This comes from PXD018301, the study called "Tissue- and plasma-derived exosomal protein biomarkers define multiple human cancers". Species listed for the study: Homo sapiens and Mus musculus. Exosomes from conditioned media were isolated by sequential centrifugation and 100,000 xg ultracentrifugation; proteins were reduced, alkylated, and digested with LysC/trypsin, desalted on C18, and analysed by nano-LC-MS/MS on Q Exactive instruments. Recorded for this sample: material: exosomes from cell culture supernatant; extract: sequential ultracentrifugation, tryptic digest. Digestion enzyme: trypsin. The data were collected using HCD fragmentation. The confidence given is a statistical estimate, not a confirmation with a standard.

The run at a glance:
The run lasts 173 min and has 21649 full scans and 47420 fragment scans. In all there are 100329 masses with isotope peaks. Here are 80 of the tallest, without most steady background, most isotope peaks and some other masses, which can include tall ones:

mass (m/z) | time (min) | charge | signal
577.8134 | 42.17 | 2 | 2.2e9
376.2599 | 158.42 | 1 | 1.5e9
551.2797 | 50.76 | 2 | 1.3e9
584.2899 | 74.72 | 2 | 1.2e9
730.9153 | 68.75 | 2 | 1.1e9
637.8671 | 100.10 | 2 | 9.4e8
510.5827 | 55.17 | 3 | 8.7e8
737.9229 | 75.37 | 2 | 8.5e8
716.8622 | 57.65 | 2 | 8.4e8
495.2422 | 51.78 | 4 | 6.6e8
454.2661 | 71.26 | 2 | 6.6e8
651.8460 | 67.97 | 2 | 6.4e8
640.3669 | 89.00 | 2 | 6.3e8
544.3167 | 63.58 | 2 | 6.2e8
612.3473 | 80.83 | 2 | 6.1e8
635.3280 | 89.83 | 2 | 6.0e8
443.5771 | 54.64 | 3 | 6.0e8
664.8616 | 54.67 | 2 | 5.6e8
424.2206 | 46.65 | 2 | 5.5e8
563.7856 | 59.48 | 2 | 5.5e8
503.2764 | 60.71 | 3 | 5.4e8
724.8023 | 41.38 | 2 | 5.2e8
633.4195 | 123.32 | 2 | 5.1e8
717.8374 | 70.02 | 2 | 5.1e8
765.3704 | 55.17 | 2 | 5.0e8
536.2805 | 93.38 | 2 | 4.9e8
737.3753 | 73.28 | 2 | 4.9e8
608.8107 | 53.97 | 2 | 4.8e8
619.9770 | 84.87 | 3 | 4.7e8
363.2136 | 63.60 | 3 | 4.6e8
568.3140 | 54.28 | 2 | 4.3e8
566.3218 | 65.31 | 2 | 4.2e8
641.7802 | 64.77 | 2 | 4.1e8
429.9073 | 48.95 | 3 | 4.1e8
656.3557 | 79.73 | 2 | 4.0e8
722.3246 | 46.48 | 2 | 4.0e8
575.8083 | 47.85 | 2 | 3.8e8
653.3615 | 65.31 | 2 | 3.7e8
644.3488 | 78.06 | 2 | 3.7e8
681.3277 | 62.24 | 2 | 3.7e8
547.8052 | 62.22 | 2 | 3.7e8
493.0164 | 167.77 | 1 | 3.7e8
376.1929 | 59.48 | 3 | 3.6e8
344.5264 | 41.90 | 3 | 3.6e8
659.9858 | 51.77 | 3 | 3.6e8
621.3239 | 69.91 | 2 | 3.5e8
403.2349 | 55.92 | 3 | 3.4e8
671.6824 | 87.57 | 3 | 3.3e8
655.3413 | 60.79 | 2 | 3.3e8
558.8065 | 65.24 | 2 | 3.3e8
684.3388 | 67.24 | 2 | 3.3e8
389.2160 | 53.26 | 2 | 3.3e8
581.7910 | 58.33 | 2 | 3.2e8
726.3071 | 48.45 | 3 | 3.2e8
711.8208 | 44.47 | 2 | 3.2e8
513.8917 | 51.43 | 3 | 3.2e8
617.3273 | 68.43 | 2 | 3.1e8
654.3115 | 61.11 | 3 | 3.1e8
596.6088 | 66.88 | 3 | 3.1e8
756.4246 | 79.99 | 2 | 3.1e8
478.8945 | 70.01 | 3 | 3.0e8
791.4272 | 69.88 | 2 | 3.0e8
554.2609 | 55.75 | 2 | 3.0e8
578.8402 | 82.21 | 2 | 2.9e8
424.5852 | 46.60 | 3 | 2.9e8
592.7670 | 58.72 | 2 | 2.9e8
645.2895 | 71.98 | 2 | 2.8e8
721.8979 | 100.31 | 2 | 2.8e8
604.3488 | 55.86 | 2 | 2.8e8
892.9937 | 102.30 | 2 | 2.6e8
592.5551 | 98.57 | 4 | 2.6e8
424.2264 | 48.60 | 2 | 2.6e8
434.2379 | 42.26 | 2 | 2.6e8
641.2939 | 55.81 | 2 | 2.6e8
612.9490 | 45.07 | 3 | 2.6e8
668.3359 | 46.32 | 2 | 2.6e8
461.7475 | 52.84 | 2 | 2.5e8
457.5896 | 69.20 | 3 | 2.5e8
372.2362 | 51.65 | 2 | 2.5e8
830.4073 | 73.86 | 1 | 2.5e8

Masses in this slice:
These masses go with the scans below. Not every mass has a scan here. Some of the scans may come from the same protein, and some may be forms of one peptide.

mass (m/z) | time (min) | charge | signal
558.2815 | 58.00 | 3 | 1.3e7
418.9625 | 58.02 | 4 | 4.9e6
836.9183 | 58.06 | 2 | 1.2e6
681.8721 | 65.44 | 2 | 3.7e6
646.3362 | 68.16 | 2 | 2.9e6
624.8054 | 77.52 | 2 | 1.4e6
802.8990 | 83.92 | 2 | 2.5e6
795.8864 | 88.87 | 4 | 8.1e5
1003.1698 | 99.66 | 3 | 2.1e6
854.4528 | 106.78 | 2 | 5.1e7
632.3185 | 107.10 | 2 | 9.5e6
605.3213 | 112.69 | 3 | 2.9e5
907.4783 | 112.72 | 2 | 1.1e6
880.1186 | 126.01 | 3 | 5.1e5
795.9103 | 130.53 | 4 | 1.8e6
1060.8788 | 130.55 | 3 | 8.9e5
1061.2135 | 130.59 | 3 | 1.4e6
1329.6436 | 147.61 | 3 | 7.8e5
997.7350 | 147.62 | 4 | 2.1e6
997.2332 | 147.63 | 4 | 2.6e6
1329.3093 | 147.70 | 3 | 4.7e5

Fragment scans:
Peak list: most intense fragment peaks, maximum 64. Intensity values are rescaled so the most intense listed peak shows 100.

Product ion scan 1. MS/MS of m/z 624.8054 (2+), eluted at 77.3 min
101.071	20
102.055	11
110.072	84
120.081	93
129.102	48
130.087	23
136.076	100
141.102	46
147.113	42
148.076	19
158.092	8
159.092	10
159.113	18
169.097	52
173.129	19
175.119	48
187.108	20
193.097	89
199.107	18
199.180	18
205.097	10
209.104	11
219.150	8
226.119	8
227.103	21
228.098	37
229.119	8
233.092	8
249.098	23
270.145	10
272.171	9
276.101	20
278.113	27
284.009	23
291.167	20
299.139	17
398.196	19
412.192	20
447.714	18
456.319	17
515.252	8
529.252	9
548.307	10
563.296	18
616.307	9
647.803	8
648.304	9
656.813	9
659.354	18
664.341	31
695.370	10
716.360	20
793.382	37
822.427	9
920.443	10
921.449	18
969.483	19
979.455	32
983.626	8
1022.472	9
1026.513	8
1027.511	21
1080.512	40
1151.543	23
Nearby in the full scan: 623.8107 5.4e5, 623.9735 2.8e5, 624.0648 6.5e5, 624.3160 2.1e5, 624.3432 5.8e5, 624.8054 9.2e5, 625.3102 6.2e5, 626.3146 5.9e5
Best candidate: PATWETGISMR - near certain, 99%
Explained peaks: [(175.119, "y1 +R"), (563.296, "y5"), (664.341, "y6 +T"), (793.382, "y7 +E"), (979.455, "y8 +W"), (1080.512, "y9 +T"), (1151.543, "y10 +A"), (169.097, "b2 +PA"), (270.145, "b3 +T"), (158.092, "y1-NH3"), (141.102, "a2"), (102.055, "immonium E"), (159.092, "immonium W")]

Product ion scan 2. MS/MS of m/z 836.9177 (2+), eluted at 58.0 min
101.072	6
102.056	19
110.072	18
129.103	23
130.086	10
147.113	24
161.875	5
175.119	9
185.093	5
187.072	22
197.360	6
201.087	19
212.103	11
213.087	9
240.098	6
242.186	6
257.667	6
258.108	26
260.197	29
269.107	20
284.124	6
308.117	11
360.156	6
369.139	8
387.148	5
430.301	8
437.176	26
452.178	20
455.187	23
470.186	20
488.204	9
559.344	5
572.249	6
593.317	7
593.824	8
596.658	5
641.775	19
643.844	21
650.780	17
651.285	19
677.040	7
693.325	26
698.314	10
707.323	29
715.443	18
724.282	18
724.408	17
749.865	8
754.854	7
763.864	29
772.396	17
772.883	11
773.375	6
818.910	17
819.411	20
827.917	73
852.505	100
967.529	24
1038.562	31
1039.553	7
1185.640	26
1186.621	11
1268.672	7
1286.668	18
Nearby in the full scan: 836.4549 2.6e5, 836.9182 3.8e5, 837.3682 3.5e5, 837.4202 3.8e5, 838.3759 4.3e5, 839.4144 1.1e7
Best candidate: EGAETFADHREGILK - near certain, 99%
Explained peaks: [(147.113, "y1 +K"), (260.197, "y2 +L"), (430.301, "y4 +GI"), (559.344, "y5 +E"), (715.443, "y6 +R"), (852.505, "y7 +H"), (967.529, "y8 +D"), (1038.562, "y9 +A"), (1185.640, "y10 +F"), (593.317, "y10²⁺"), (1286.668, "y11 +T"), (643.844, "y11²⁺"), (772.396, "y14²⁺ +GAE"), (187.072, "b2 +EG"), (258.108, "b3 +A"), (387.148, "b4 +E"), (488.204, "b5 +T"), (650.780, "b12²⁺"), (707.323, "b13²⁺ +I"), (763.864, "b14²⁺ +L"), (129.103, "y1-H2O"), (130.086, "y1-NH3"), (242.186, "y2-H2O"), (1268.672, "y11-H2O"), (240.098, "b3-H2O"), (369.139, "b4-H2O"), (470.186, "b5-H2O"), (641.775, "b12-H2O²⁺"), (698.314, "b13-H2O²⁺"), (754.854, "b14-H2O²⁺"), (102.056, "a1"), (827.917, "parent-H2O²⁺"), (201.087, "internal AE"), (110.072, "immonium H"), (593.824, "y10²⁺+i"), (651.285, "b12²⁺+i")]

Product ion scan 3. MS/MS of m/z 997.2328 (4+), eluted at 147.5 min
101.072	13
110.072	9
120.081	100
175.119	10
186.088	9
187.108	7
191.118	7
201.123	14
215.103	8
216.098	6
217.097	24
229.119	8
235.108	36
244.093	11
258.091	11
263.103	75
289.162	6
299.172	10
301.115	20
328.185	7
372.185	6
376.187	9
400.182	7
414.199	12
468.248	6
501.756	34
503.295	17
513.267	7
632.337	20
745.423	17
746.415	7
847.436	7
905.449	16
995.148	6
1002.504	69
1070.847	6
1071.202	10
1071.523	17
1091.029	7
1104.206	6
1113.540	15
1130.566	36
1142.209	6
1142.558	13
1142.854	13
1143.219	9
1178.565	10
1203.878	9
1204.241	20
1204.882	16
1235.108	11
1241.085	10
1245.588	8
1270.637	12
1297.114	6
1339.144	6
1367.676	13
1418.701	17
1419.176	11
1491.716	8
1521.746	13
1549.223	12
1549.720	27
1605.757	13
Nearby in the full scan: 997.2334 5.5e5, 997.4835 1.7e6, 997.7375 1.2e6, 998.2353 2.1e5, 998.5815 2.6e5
Best candidate: FDLGQDVIDFTGHALALYRTDDYLDQPC(+57.02)LETINR isolated at M+1 - near certain, 98%
Explained peaks: [(175.119, "y1 +R"), (289.162, "y2 +N"), (503.295, "y4 +TI"), (632.337, "y5 +E"), (745.423, "y6 +L"), (905.449, "y7 +C(+57.02)"), (1002.504, "y8 +P"), (501.756, "y8²⁺"), (1130.566, "y9 +Q"), (1245.588, "y10 +D"), (1521.746, "y12 +YL"), (1178.565, "y19²⁺"), (1235.108, "y20²⁺ +L"), (1270.637, "y21²⁺ +A"), (847.436, "y21³⁺"), (1339.144, "y22²⁺ +H"), (1367.676, "y23²⁺ +G"), (1491.716, "y25²⁺ +FT"), (1549.223, "y26²⁺ +D"), (1605.757, "y27²⁺ +I"), (1070.847, "y27³⁺"), (1142.209, "y29³⁺ +DV"), (263.103, "b2 +FD"), (376.187, "b3 +L"), (995.148, "b26³⁺"), (1113.540, "y9-NH3"), (1419.176, "b25-H2O²⁺"), (235.108, "a2"), (186.088, "internal GQ"), (187.108, "internal DV-CO"), (201.123, "internal DL-CO"), (215.103, "internal DV"), (216.098, "internal QD-CO"), (229.119, "internal DL"), (244.093, "internal QD"), (258.091, "internal PC(+57.02)"), (299.172, "internal LGQ"), (301.115, "internal GQD"), (328.185, "internal DVI"), (400.182, "internal GQDV"), (414.199, "internal DLGQ"), (101.072, "immonium Q"), (110.072, "immonium H"), (120.081, "immonium F"), (1549.720, "y26²⁺+i")]

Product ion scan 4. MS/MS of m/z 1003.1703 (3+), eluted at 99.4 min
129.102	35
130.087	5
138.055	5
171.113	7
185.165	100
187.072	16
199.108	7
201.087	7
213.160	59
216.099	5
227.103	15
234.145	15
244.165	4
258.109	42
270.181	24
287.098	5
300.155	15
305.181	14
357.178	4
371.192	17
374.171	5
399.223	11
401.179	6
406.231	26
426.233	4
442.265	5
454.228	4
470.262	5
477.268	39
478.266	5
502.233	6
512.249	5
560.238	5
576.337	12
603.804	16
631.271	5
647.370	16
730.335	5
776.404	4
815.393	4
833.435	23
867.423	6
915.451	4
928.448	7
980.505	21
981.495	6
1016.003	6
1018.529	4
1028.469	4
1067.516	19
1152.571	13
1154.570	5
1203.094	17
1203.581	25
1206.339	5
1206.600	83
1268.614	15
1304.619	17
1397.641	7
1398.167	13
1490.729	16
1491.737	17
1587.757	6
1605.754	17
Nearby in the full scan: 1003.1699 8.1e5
Best candidate: VLGEAMTGISQNAKN(+0.98)GNLPEFGDAIATASK isolated at M+2 - toss-up, 50%; alternatively VLGEAMTGISQNAKNGN(+0.98)LPEFGDAIATASK isolated at M+2 - toss-up, 40%
Explained peaks for the leading candidate: [(234.145, "y2 +SK"), (305.181, "y3 +A"), (406.231, "y4 +T"), (477.268, "y5 +A"), (776.404, "y8 +DAI"), (833.435, "y9 +G"), (980.505, "y10 +F"), (1206.600, "y12 +PE"), (603.804, "y12²⁺"), (1490.729, "y15 +GNL"), (1605.754, "y16 +N(+0.98)"), (867.423, "y17²⁺ +K"), (1067.516, "y21²⁺"), (1152.571, "y23²⁺ +GI"), (1203.094, "y24²⁺ +T"), (1268.614, "y25²⁺ +M"), (213.160, "b2 +VL"), (270.181, "b3 +G"), (399.223, "b4 +E"), (470.262, "b5 +A"), (129.102, "y1-H2O"), (130.087, "y1-NH3"), (1587.757, "y16-H2O"), (185.165, "a2"), (442.265, "a5"), (171.113, "internal LG"), (187.072, "internal GE"), (199.108, "internal PE-CO"), (201.087, "internal EA"), (216.099, "internal SQ"), (227.103, "internal PE"), (258.109, "internal GEA"), (287.098, "internal N(+0.98)GN"), (300.155, "internal LGE"), (357.178, "internal GDAI"), (371.192, "internal LGEA"), (374.171, "internal PEF"), (401.179, "internal SQNA"), (454.228, "internal NLPE"), (1491.737, "y15+i")]

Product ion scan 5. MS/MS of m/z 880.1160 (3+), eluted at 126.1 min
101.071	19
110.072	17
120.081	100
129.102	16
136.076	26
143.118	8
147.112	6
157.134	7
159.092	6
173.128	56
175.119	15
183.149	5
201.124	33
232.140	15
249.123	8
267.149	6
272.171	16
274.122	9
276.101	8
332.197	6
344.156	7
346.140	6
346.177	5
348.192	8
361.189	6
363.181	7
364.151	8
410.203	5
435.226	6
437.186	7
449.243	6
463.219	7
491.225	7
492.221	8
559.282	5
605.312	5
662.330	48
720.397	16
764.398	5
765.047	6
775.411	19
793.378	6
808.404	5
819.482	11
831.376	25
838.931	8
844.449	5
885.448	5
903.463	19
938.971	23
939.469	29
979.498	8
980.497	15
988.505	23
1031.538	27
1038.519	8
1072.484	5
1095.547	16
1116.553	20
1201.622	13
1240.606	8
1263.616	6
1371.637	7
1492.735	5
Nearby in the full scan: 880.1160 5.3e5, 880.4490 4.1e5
Best candidate: SLFTDVVAEK(+57.02)DLFHC(+57.02)VSFTLPR - toss-up, 40%; alternatively SLFTDVVAEKD(+57.02)LFHC(+57.02)VSFTLPR - long shot, 30%
Explained peaks for the leading candidate: [(175.119, "y1 +R"), (272.171, "y2 +P"), (720.397, "y6"), (819.482, "y7 +V"), (979.498, "y8 +C(+57.02)"), (1116.553, "y9 +H"), (1263.616, "y10 +F"), (838.931, "y13²⁺ +K(+57.02)DL"), (903.463, "y14²⁺ +E"), (938.971, "y15²⁺ +A"), (988.505, "y16²⁺ +V"), (1095.547, "y18²⁺ +DV"), (201.124, "b2 +SL"), (348.192, "b3 +F"), (449.243, "b4 +T"), (173.128, "a2"), (249.123, "internal FT"), (346.140, "internal FTD-H2O"), (364.151, "internal FTD"), (435.226, "internal VSFT"), (463.219, "internal FTDV"), (110.072, "immonium H"), (120.081, "immonium F"), (939.469, "y15²⁺+i")]

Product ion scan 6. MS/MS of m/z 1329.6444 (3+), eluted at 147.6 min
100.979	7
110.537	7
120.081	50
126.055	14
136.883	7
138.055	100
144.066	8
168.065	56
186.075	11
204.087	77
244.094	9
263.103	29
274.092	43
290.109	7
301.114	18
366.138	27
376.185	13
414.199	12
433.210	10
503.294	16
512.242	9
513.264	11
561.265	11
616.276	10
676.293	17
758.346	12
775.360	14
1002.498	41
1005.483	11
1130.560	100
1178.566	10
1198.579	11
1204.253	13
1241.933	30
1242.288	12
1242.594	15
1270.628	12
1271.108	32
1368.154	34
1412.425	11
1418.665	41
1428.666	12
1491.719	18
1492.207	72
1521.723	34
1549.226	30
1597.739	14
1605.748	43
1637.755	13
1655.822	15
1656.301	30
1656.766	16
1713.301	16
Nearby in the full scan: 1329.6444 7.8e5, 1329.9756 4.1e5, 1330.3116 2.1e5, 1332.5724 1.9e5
Best candidate: FDLGQDVIDFTGHALALYRTDDYLDQPC(+57.02)LETINR isolated at M+2 - very likely, 90%
Explained peaks: [(503.294, "y4"), (1002.498, "y8"), (1130.560, "y9 +Q"), (1521.723, "y12 +YLD"), (1178.566, "y19²⁺"), (1270.628, "y21²⁺ +AL"), (1491.719, "y25²⁺"), (1549.226, "y26²⁺ +D"), (1605.748, "y27²⁺ +I"), (263.103, "b2 +FD"), (376.185, "b3 +L"), (433.210, "b4 +G"), (561.265, "b5 +Q"), (676.293, "b6 +D"), (775.360, "b7 +V"), (1492.207, "b26²⁺"), (758.346, "b7-NH3"), (244.094, "internal QD"), (301.114, "internal GQD"), (414.199, "internal DLGQ"), (120.081, "immonium F")]

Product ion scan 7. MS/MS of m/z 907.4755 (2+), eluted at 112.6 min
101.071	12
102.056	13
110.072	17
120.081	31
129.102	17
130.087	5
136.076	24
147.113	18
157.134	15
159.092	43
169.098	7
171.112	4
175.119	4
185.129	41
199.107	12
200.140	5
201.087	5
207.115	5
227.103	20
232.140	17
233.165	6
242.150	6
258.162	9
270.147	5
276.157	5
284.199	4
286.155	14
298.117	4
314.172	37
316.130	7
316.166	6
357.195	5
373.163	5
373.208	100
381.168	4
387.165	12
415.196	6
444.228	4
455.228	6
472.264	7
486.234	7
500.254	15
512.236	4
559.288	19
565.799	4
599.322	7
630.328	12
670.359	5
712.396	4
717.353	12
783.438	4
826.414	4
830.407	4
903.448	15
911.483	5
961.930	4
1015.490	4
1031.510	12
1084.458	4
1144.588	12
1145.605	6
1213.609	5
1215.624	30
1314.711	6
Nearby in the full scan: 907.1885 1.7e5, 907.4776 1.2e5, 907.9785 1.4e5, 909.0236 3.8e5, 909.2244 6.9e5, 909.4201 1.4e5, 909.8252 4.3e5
Best candidate: LAEWVAIQSVSAWPEK - near certain, 99%
Explained peaks: [(147.113, "y1 +K"), (276.157, "y2 +E"), (373.208, "y3 +P"), (559.288, "y4 +W"), (630.328, "y5 +A"), (717.353, "y6 +S"), (903.448, "y8 +SV"), (1031.510, "y9 +Q"), (1144.588, "y10 +I"), (1215.624, "y11 +A"), (1314.711, "y12 +V"), (185.129, "b2 +LA"), (314.172, "b3 +E"), (500.254, "b4 +W"), (599.322, "b5 +V"), (670.359, "b6 +A"), (783.438, "b7 +I"), (911.483, "b8 +Q"), (129.102, "y1-H2O"), (130.087, "y1-NH3"), (157.134, "a2"), (171.112, "internal VA"), (199.107, "internal PE-CO"), (201.087, "internal AE"), (227.103, "internal PE"), (242.150, "internal IQ"), (258.162, "internal WV-CO"), (284.199, "internal VAI"), (286.155, "internal WV"), (298.117, "internal EW-H2O"), (316.130, "internal EW"), (357.195, "internal WVA"), (387.165, "internal AEW"), (415.196, "internal EWV"), (444.228, "internal VSAW"), (486.234, "internal AEWV"), (101.071, "immonium Q"), (102.056, "immonium E"), (159.092, "immonium W")]

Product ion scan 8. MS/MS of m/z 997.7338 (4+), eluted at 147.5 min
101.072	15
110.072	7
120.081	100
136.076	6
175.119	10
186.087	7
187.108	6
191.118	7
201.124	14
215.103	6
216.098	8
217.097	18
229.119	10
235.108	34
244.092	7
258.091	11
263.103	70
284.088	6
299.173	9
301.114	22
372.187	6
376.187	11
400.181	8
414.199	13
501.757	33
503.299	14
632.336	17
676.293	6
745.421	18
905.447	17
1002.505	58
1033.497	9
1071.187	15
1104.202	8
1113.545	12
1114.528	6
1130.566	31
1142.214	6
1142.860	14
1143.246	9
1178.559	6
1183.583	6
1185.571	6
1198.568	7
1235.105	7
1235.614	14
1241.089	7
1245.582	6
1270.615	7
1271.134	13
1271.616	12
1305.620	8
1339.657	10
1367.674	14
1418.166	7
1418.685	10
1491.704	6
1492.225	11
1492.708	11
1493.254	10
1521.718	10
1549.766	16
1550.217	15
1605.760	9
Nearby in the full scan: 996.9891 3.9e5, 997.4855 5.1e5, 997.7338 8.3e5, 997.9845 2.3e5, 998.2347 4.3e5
Best candidate: FDLGQDVIDFTGHALALYRTDDYLDQPC(+57.02)LETINR isolated at M+3 - near certain, 98%
Explained peaks: [(175.119, "y1 +R"), (503.299, "y4 +TIN"), (632.336, "y5 +E"), (745.421, "y6 +L"), (905.447, "y7 +C(+57.02)"), (1002.505, "y8 +P"), (501.757, "y8²⁺"), (1130.566, "y9 +Q"), (1245.582, "y10 +D"), (1521.718, "y12 +YL"), (1178.559, "y19²⁺"), (1235.105, "y20²⁺ +L"), (1270.615, "y21²⁺ +A"), (1367.674, "y23²⁺ +GH"), (1418.166, "y24²⁺ +T"), (1491.704, "y25²⁺ +F"), (1605.760, "y27²⁺ +ID"), (1142.214, "y29³⁺ +DV"), (263.103, "b2 +FD"), (376.187, "b3 +L"), (676.293, "b6 +GQD"), (1492.225, "b26²⁺"), (1113.545, "y9-NH3"), (1305.620, "b23-NH3²⁺"), (235.108, "a2"), (186.087, "internal GQ"), (187.108, "internal DV-CO"), (201.124, "internal DL-CO"), (215.103, "internal DV"), (216.098, "internal QD-CO"), (229.119, "internal DL"), (244.092, "internal QD"), (258.091, "internal PC(+57.02)"), (299.173, "internal LGQ"), (301.114, "internal GQD"), (400.181, "internal GQDV"), (414.199, "internal DLGQ"), (101.072, "immonium Q"), (110.072, "immonium H"), (120.081, "immonium F"), (136.076, "immonium Y"), (1235.614, "y20²⁺+i")]

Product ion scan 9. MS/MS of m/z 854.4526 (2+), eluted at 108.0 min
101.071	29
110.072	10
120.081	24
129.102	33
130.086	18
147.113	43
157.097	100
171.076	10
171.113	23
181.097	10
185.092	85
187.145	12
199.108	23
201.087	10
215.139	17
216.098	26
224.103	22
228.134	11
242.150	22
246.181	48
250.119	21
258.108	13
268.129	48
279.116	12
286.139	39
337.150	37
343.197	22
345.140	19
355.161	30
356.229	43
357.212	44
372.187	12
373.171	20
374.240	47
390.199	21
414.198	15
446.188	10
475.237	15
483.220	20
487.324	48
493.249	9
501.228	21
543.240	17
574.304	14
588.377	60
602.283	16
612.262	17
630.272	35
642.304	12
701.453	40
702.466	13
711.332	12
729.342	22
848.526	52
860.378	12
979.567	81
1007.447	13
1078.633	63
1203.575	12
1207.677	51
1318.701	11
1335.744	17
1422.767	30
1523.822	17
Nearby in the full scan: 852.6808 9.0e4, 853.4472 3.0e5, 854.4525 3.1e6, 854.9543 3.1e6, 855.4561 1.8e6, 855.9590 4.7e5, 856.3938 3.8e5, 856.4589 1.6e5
Best candidate: SPTSQEVMFLTIQVK - near certain, 99%
Explained peaks: [(147.113, "y1 +K"), (246.181, "y2 +V"), (374.240, "y3 +Q"), (487.324, "y4 +I"), (588.377, "y5 +T"), (701.453, "y6 +L"), (848.526, "y7 +F"), (979.567, "y8 +M"), (1078.633, "y9 +V"), (1207.677, "y10 +E"), (1335.744, "y11 +Q"), (1422.767, "y12 +S"), (1523.822, "y13 +T"), (185.092, "b2 +SP"), (286.139, "b3 +T"), (373.171, "b4 +S"), (501.228, "b5 +Q"), (630.272, "b6 +E"), (729.342, "b7 +V"), (860.378, "b8 +M"), (1007.447, "b9 +F"), (129.102, "y1-H2O"), (130.086, "y1-NH3"), (356.229, "y3-H2O"), (357.212, "y3-NH3"), (1318.701, "y11-NH3"), (268.129, "b3-H2O"), (355.161, "b4-H2O"), (483.220, "b5-H2O"), (612.262, "b6-H2O"), (711.332, "b7-H2O"), (1203.575, "b11-H2O"), (157.097, "a2"), (171.113, "internal PT-CO"), (181.097, "internal PT-H2O"), (187.145, "internal LT-CO"), (199.108, "internal PT"), (215.139, "internal LT"), (216.098, "internal SQ"), (228.134, "internal QV"), (242.150, "internal IQ"), (258.108, "internal QE"), (279.116, "internal MF"), (343.197, "internal TIQ"), (345.140, "internal SQE"), (414.198, "internal PTSQ"), (446.188, "internal TSQE"), (493.249, "internal MFLT"), (543.240, "internal PTSQE"), (101.071, "immonium Q"), (120.081, "immonium F")]

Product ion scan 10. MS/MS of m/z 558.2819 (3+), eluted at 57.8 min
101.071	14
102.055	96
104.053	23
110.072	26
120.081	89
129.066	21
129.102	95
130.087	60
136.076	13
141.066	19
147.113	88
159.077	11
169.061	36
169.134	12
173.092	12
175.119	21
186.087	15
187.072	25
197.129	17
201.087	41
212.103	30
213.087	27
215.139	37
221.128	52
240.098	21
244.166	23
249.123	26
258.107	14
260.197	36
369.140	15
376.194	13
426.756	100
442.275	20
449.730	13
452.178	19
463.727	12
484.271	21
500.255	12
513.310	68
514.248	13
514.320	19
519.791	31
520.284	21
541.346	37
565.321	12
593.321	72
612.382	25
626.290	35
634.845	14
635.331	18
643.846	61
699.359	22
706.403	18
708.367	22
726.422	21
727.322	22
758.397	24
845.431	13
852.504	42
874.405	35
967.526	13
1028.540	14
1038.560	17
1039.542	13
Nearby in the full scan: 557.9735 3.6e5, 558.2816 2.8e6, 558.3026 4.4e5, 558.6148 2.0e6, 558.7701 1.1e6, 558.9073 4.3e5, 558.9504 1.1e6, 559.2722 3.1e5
The same neutral mass as scan 2, in a different charge state and at about the same time. Recurring here: scan 2's b3, y1, y2, y7, y8, y9, y10²⁺ and y11²⁺.
Best candidate: EGAETFADHREGILK - near certain, 99%
Explained peaks: [(147.113, "y1 +K"), (260.197, "y2 +L"), (852.504, "y7"), (426.756, "y7²⁺"), (967.526, "y8 +D"), (484.271, "y8²⁺"), (1038.560, "y9 +A"), (519.791, "y9²⁺"), (593.321, "y10²⁺ +F"), (643.846, "y11²⁺ +T"), (708.367, "y12²⁺ +E"), (187.072, "b2 +EG"), (258.107, "b3 +A"), (129.102, "y1-H2O"), (130.087, "y1-NH3"), (634.845, "y11-H2O²⁺"), (635.331, "y11-NH3²⁺"), (699.359, "y12-H2O²⁺"), (169.061, "b2-H2O"), (240.098, "b3-H2O"), (369.140, "b4-H2O"), (102.055, "a1"), (159.077, "a2"), (101.071, "internal GA-CO"), (129.066, "internal GA"), (173.092, "internal AE-CO"), (201.087, "internal AE"), (221.128, "internal TF-CO"), (249.123, "internal TF"), (110.072, "immonium H"), (120.081, "immonium F")]

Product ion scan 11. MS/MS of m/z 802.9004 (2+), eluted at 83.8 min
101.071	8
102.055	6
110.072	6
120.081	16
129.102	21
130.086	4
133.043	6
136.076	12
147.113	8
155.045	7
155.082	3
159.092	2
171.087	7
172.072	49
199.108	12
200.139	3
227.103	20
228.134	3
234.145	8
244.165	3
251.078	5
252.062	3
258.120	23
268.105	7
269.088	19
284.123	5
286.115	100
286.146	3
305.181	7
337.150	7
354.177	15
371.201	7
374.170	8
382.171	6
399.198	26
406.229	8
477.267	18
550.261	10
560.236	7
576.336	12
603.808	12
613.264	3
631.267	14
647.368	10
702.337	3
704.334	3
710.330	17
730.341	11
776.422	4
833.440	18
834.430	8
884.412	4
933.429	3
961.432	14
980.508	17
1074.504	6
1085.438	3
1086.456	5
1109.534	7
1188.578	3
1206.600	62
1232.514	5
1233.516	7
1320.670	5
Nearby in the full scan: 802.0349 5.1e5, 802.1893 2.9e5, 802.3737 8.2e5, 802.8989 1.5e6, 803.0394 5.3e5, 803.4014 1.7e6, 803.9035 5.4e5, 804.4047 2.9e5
Best candidate: NGNLPEFGDAIATASK - near certain, 99%
Explained peaks: [(147.113, "y1 +K"), (234.145, "y2 +S"), (305.181, "y3 +A"), (406.229, "y4 +T"), (477.267, "y5 +A"), (776.422, "y8 +DAI"), (833.440, "y9 +G"), (980.508, "y10 +F"), (1206.600, "y12 +PE"), (603.808, "y12²⁺"), (172.072, "b2 +NG"), (286.115, "b3 +N"), (399.198, "b4 +L"), (129.102, "y1-H2O"), (130.086, "y1-NH3"), (1188.578, "y12-H2O"), (155.045, "b2-NH3"), (268.105, "b3-H2O"), (269.088, "b3-NH3"), (382.171, "b4-NH3"), (258.120, "a3"), (371.201, "a4"), (199.108, "internal PE-CO"), (200.139, "internal NL-CO"), (227.103, "internal PE"), (228.134, "internal NL"), (374.170, "internal PEF"), (102.055, "immonium E"), (120.081, "immonium F")]

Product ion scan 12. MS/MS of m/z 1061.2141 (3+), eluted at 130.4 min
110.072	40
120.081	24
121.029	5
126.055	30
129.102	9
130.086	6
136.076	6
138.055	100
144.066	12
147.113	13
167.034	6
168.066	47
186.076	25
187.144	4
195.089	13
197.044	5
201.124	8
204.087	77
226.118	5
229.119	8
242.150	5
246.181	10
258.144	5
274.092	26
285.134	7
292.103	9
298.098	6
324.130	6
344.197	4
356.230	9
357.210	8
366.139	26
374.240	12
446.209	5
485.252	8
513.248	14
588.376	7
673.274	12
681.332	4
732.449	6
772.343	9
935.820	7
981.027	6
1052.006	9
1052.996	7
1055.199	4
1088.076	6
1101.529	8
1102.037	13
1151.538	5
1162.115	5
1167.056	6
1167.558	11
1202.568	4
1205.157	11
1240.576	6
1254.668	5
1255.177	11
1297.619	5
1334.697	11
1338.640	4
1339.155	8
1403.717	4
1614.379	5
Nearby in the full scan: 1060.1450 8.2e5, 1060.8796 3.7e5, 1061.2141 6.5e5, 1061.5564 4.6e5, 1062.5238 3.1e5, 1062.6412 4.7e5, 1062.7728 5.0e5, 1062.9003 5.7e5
Best candidate: DLFHC(+57.02)VSFTLPRSPTSQEVMFLTIQVK isolated at M+1 - near certain, 99%
Explained peaks: [(147.113, "y1 +K"), (246.181, "y2 +V"), (374.240, "y3 +Q"), (588.376, "y5 +TI"), (981.027, "y17²⁺"), (1088.076, "y19²⁺ +TL"), (1205.157, "y21²⁺ +SF"), (1254.668, "y22²⁺ +V"), (1334.697, "y23²⁺ +C(+57.02)"), (935.820, "y24³⁺ +H"), (229.119, "b2 +DL"), (513.248, "b4 +FH"), (673.274, "b5 +C(+57.02)"), (772.343, "b6 +V"), (1052.006, "b18²⁺"), (1101.529, "b19²⁺ +V"), (1167.056, "b20²⁺ +M"), (1240.576, "b21²⁺ +F"), (129.102, "y1-H2O"), (130.086, "y1-NH3"), (356.230, "y3-H2O"), (357.210, "y3-NH3"), (1202.568, "b10-H2O"), (1338.640, "b23-H2O²⁺"), (1339.155, "b23-NH3²⁺"), (201.124, "a2"), (485.252, "a4"), (1055.199, "parent-NH3³⁺"), (110.072, "immonium H"), (120.081, "immonium F"), (1102.037, "b19²⁺+i"), (1167.558, "b20²⁺+i"), (1255.177, "y22²⁺+i")]

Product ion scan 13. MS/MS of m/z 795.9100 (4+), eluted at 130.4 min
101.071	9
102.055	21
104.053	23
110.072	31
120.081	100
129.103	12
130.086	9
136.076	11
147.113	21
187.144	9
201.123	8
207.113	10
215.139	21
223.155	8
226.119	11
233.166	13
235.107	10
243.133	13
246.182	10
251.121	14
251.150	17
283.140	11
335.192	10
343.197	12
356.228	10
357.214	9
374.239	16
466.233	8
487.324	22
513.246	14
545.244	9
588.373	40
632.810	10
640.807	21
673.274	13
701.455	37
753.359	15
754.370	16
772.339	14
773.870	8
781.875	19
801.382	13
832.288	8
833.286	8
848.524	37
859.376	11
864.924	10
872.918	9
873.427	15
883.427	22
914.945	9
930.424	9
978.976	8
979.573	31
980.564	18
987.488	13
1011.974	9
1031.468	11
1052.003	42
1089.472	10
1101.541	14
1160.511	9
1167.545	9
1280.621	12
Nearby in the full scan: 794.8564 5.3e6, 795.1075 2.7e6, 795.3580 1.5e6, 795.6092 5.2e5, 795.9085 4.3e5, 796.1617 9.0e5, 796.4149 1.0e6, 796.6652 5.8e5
Compared with scan 9, the neutral mass is about 1472.72 Da heavier. The peaks in common include that scan's y1, y2, y3, y4, y5, y6, y7 and y8.
Best candidate: DLFHC(+57.02)VSFTLPRSPTSQEVMFLTIQVK - near certain, 99%
Explained peaks: [(147.113, "y1 +K"), (246.182, "y2 +V"), (374.239, "y3 +Q"), (487.324, "y4 +I"), (588.373, "y5 +T"), (701.455, "y6 +L"), (848.524, "y7 +F"), (979.573, "y8 +M"), (513.246, "b4"), (673.274, "b5 +C(+57.02)"), (772.339, "b6 +V"), (859.376, "b7 +S"), (987.488, "b17²⁺"), (1052.003, "b18²⁺ +E"), (1101.541, "b19²⁺ +V"), (129.103, "y1-H2O"), (130.086, "y1-NH3"), (356.228, "y3-H2O"), (357.214, "y3-NH3"), (545.244, "b9-H2O²⁺"), (914.945, "b16-NH3²⁺"), (978.976, "b17-NH3²⁺"), (201.123, "a2"), (187.144, "internal TL-CO"), (207.113, "internal SF-CO"), (215.139, "internal TL"), (235.107, "internal SF"), (343.197, "internal TIQ"), (101.071, "immonium Q"), (102.055, "immonium E"), (104.053, "immonium M"), (110.072, "immonium H"), (120.081, "immonium F")]

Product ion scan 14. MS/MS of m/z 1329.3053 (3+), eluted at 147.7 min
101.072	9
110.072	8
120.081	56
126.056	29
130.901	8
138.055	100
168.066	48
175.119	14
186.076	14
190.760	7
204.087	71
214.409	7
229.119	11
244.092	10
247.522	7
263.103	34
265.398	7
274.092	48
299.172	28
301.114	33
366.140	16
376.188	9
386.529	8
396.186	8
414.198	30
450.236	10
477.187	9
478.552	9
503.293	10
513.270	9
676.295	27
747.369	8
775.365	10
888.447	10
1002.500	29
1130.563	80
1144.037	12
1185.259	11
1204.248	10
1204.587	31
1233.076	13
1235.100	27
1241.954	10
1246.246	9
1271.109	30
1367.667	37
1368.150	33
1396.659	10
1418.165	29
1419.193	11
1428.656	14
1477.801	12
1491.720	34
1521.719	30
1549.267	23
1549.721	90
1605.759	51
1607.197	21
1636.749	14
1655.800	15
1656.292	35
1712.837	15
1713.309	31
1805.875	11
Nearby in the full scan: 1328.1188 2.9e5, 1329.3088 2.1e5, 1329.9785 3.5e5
Best candidate: not identified

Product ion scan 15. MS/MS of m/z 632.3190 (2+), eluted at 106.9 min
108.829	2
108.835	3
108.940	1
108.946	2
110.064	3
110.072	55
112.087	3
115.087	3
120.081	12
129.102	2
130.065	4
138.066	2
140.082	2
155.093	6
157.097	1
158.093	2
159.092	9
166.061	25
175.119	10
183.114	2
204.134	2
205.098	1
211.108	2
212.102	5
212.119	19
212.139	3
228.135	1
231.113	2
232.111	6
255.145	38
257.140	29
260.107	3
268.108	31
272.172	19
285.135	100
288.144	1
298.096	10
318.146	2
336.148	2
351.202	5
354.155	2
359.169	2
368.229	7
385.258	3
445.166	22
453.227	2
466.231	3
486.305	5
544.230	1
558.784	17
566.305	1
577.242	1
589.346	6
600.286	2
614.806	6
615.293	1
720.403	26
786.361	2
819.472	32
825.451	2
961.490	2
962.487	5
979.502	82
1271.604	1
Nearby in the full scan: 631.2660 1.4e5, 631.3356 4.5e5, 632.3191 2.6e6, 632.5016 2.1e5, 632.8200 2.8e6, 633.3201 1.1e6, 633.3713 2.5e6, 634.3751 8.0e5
Best candidate: FHC(+57.02)VSFTLPR - near certain, 99%
Explained peaks: [(175.119, "y1 +R"), (272.172, "y2 +P"), (385.258, "y3 +L"), (486.305, "y4 +T"), (720.403, "y6 +SF"), (819.472, "y7 +V"), (979.502, "y8 +C(+57.02)"), (558.784, "y9²⁺ +H"), (285.135, "b2 +FH"), (445.166, "b3 +C(+57.02)"), (544.230, "b4 +V"), (158.093, "y1-NH3"), (255.145, "y2-NH3"), (368.229, "y3-NH3"), (961.490, "y8-H2O"), (962.487, "y8-NH3"), (257.140, "a2"), (232.111, "internal C(+57.02)V-CO"), (260.107, "internal C(+57.02)V"), (298.096, "internal HC(+57.02)"), (110.072, "immonium H"), (112.087, "immonium R-NH3"), (120.081, "immonium F")]

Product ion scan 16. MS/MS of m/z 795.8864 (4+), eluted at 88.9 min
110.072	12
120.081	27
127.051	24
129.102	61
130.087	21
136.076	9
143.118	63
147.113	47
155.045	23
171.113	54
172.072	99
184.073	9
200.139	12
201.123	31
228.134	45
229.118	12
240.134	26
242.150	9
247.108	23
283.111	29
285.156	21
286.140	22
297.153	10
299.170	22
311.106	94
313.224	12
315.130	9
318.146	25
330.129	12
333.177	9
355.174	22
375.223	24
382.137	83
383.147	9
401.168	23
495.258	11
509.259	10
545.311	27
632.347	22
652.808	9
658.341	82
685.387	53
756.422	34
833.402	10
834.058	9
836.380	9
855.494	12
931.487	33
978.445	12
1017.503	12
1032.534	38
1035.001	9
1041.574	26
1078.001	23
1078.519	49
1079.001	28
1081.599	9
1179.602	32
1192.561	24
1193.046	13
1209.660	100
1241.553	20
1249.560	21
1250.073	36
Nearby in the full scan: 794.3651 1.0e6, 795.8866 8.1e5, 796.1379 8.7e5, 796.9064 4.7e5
Best candidate: GNLGGIAVDDISIN(+0.98)NHISQEDC(+57.02)AKPADLDK - toss-up, 40%; alternatively GNLGGIAVDDISINN(+0.98)HISQEDC(+57.02)AKPADLDK - toss-up, 40%; alternatively GNLGGIAVDDISINNHISQ(+0.98)EDC(+57.02)AKPADLDK - long shot, 5%
Explained peaks for the leading candidate: [(147.113, "y1 +K"), (375.223, "y3 +LD"), (658.341, "y6 +PAD"), (1017.503, "y9 +C(+57.02)AK"), (509.259, "y9²⁺"), (978.445, "y17²⁺"), (1035.001, "y18²⁺ +I"), (1078.519, "y19²⁺ +S"), (1192.561, "y21²⁺ +DI"), (1250.073, "y22²⁺ +D"), (172.072, "b2 +GN"), (285.156, "b3 +L"), (129.102, "y1-H2O"), (130.087, "y1-NH3"), (1241.553, "y22-NH3²⁺"), (155.045, "b2-NH3"), (495.258, "b6-NH3"), (228.134, "internal LGG"), (242.150, "internal GIA"), (286.140, "internal AVD"), (299.170, "internal GGIA"), (330.129, "internal VDD"), (401.168, "internal AVDD"), (110.072, "immonium H")]

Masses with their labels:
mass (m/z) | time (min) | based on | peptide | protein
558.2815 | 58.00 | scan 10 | EGAETFADHREGILK | Tln1
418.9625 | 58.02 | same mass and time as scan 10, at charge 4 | EGAETFADHREGILK | Tln1
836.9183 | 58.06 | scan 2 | EGAETFADHREGILK | Tln1
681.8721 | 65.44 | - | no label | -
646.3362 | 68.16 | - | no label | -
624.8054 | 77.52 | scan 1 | PATWETGISMR | NRP1
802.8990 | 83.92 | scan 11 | NGNLPEFGDAIATASK | Tln1
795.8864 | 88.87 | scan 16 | GNLGGIAVDDISIN(+0.98)NHISQEDC(+57.02)AKPADLDK (site uncertain) | NRP1
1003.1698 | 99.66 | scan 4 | VLGEAMTGISQNAKN(+0.98)GNLPEFGDAIATASK isolated at M+2 (uncertain) | Tln1
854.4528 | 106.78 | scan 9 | SPTSQEVMFLTIQVK | A2M of Bos taurus, a contaminant
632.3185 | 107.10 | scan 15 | FHC(+57.02)VSFTLPR | A2M of Bos taurus, a contaminant
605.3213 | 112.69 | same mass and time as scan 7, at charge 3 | LAEWVAIQSVSAWPEK | Cndp2
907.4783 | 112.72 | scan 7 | LAEWVAIQSVSAWPEK | Cndp2
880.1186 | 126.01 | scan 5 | SLFTDVVAEK(+57.02)DLFHC(+57.02)VSFTLPR (only a guess) | A2M of Bos taurus, a contaminant, if the peptide is right
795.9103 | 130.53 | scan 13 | DLFHC(+57.02)VSFTLPRSPTSQEVMFLTIQVK | A2M of Bos taurus, a contaminant
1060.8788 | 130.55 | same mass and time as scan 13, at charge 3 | DLFHC(+57.02)VSFTLPRSPTSQEVMFLTIQVK | A2M of Bos taurus, a contaminant
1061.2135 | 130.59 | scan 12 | DLFHC(+57.02)VSFTLPRSPTSQEVMFLTIQVK isolated at M+1 | A2M of Bos taurus, a contaminant
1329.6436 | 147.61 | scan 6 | FDLGQDVIDFTGHALALYRTDDYLDQPC(+57.02)LETINR isolated at M+2 | Gdi1
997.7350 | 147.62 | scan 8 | FDLGQDVIDFTGHALALYRTDDYLDQPC(+57.02)LETINR isolated at M+3 | Gdi1
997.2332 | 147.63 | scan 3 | FDLGQDVIDFTGHALALYRTDDYLDQPC(+57.02)LETINR isolated at M+1 | Gdi1
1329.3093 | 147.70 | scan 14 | no label | -

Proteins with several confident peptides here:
- Scans 1 and 16: 2 peptides of Neuropilin-1 (NRP1, O14786). These scans cover residues 408-418 and 788-817 of its 923 residues.
- Scans 2, 4, 10 and 11: 3 peptides of Talin-1 (Tln1, P26039, Mus musculus). These scans cover residues 1402-1431 and 2007-2021 of its 2541 residues.
- Scans 9, 12, 13 and 15: 3 peptides of Alpha-2-macroglobulin (A2M, Q7SIH1, Bos taurus), a common contaminant. These scans cover residues 82-108 of its 1510 residues. Scan 5 may belong here too.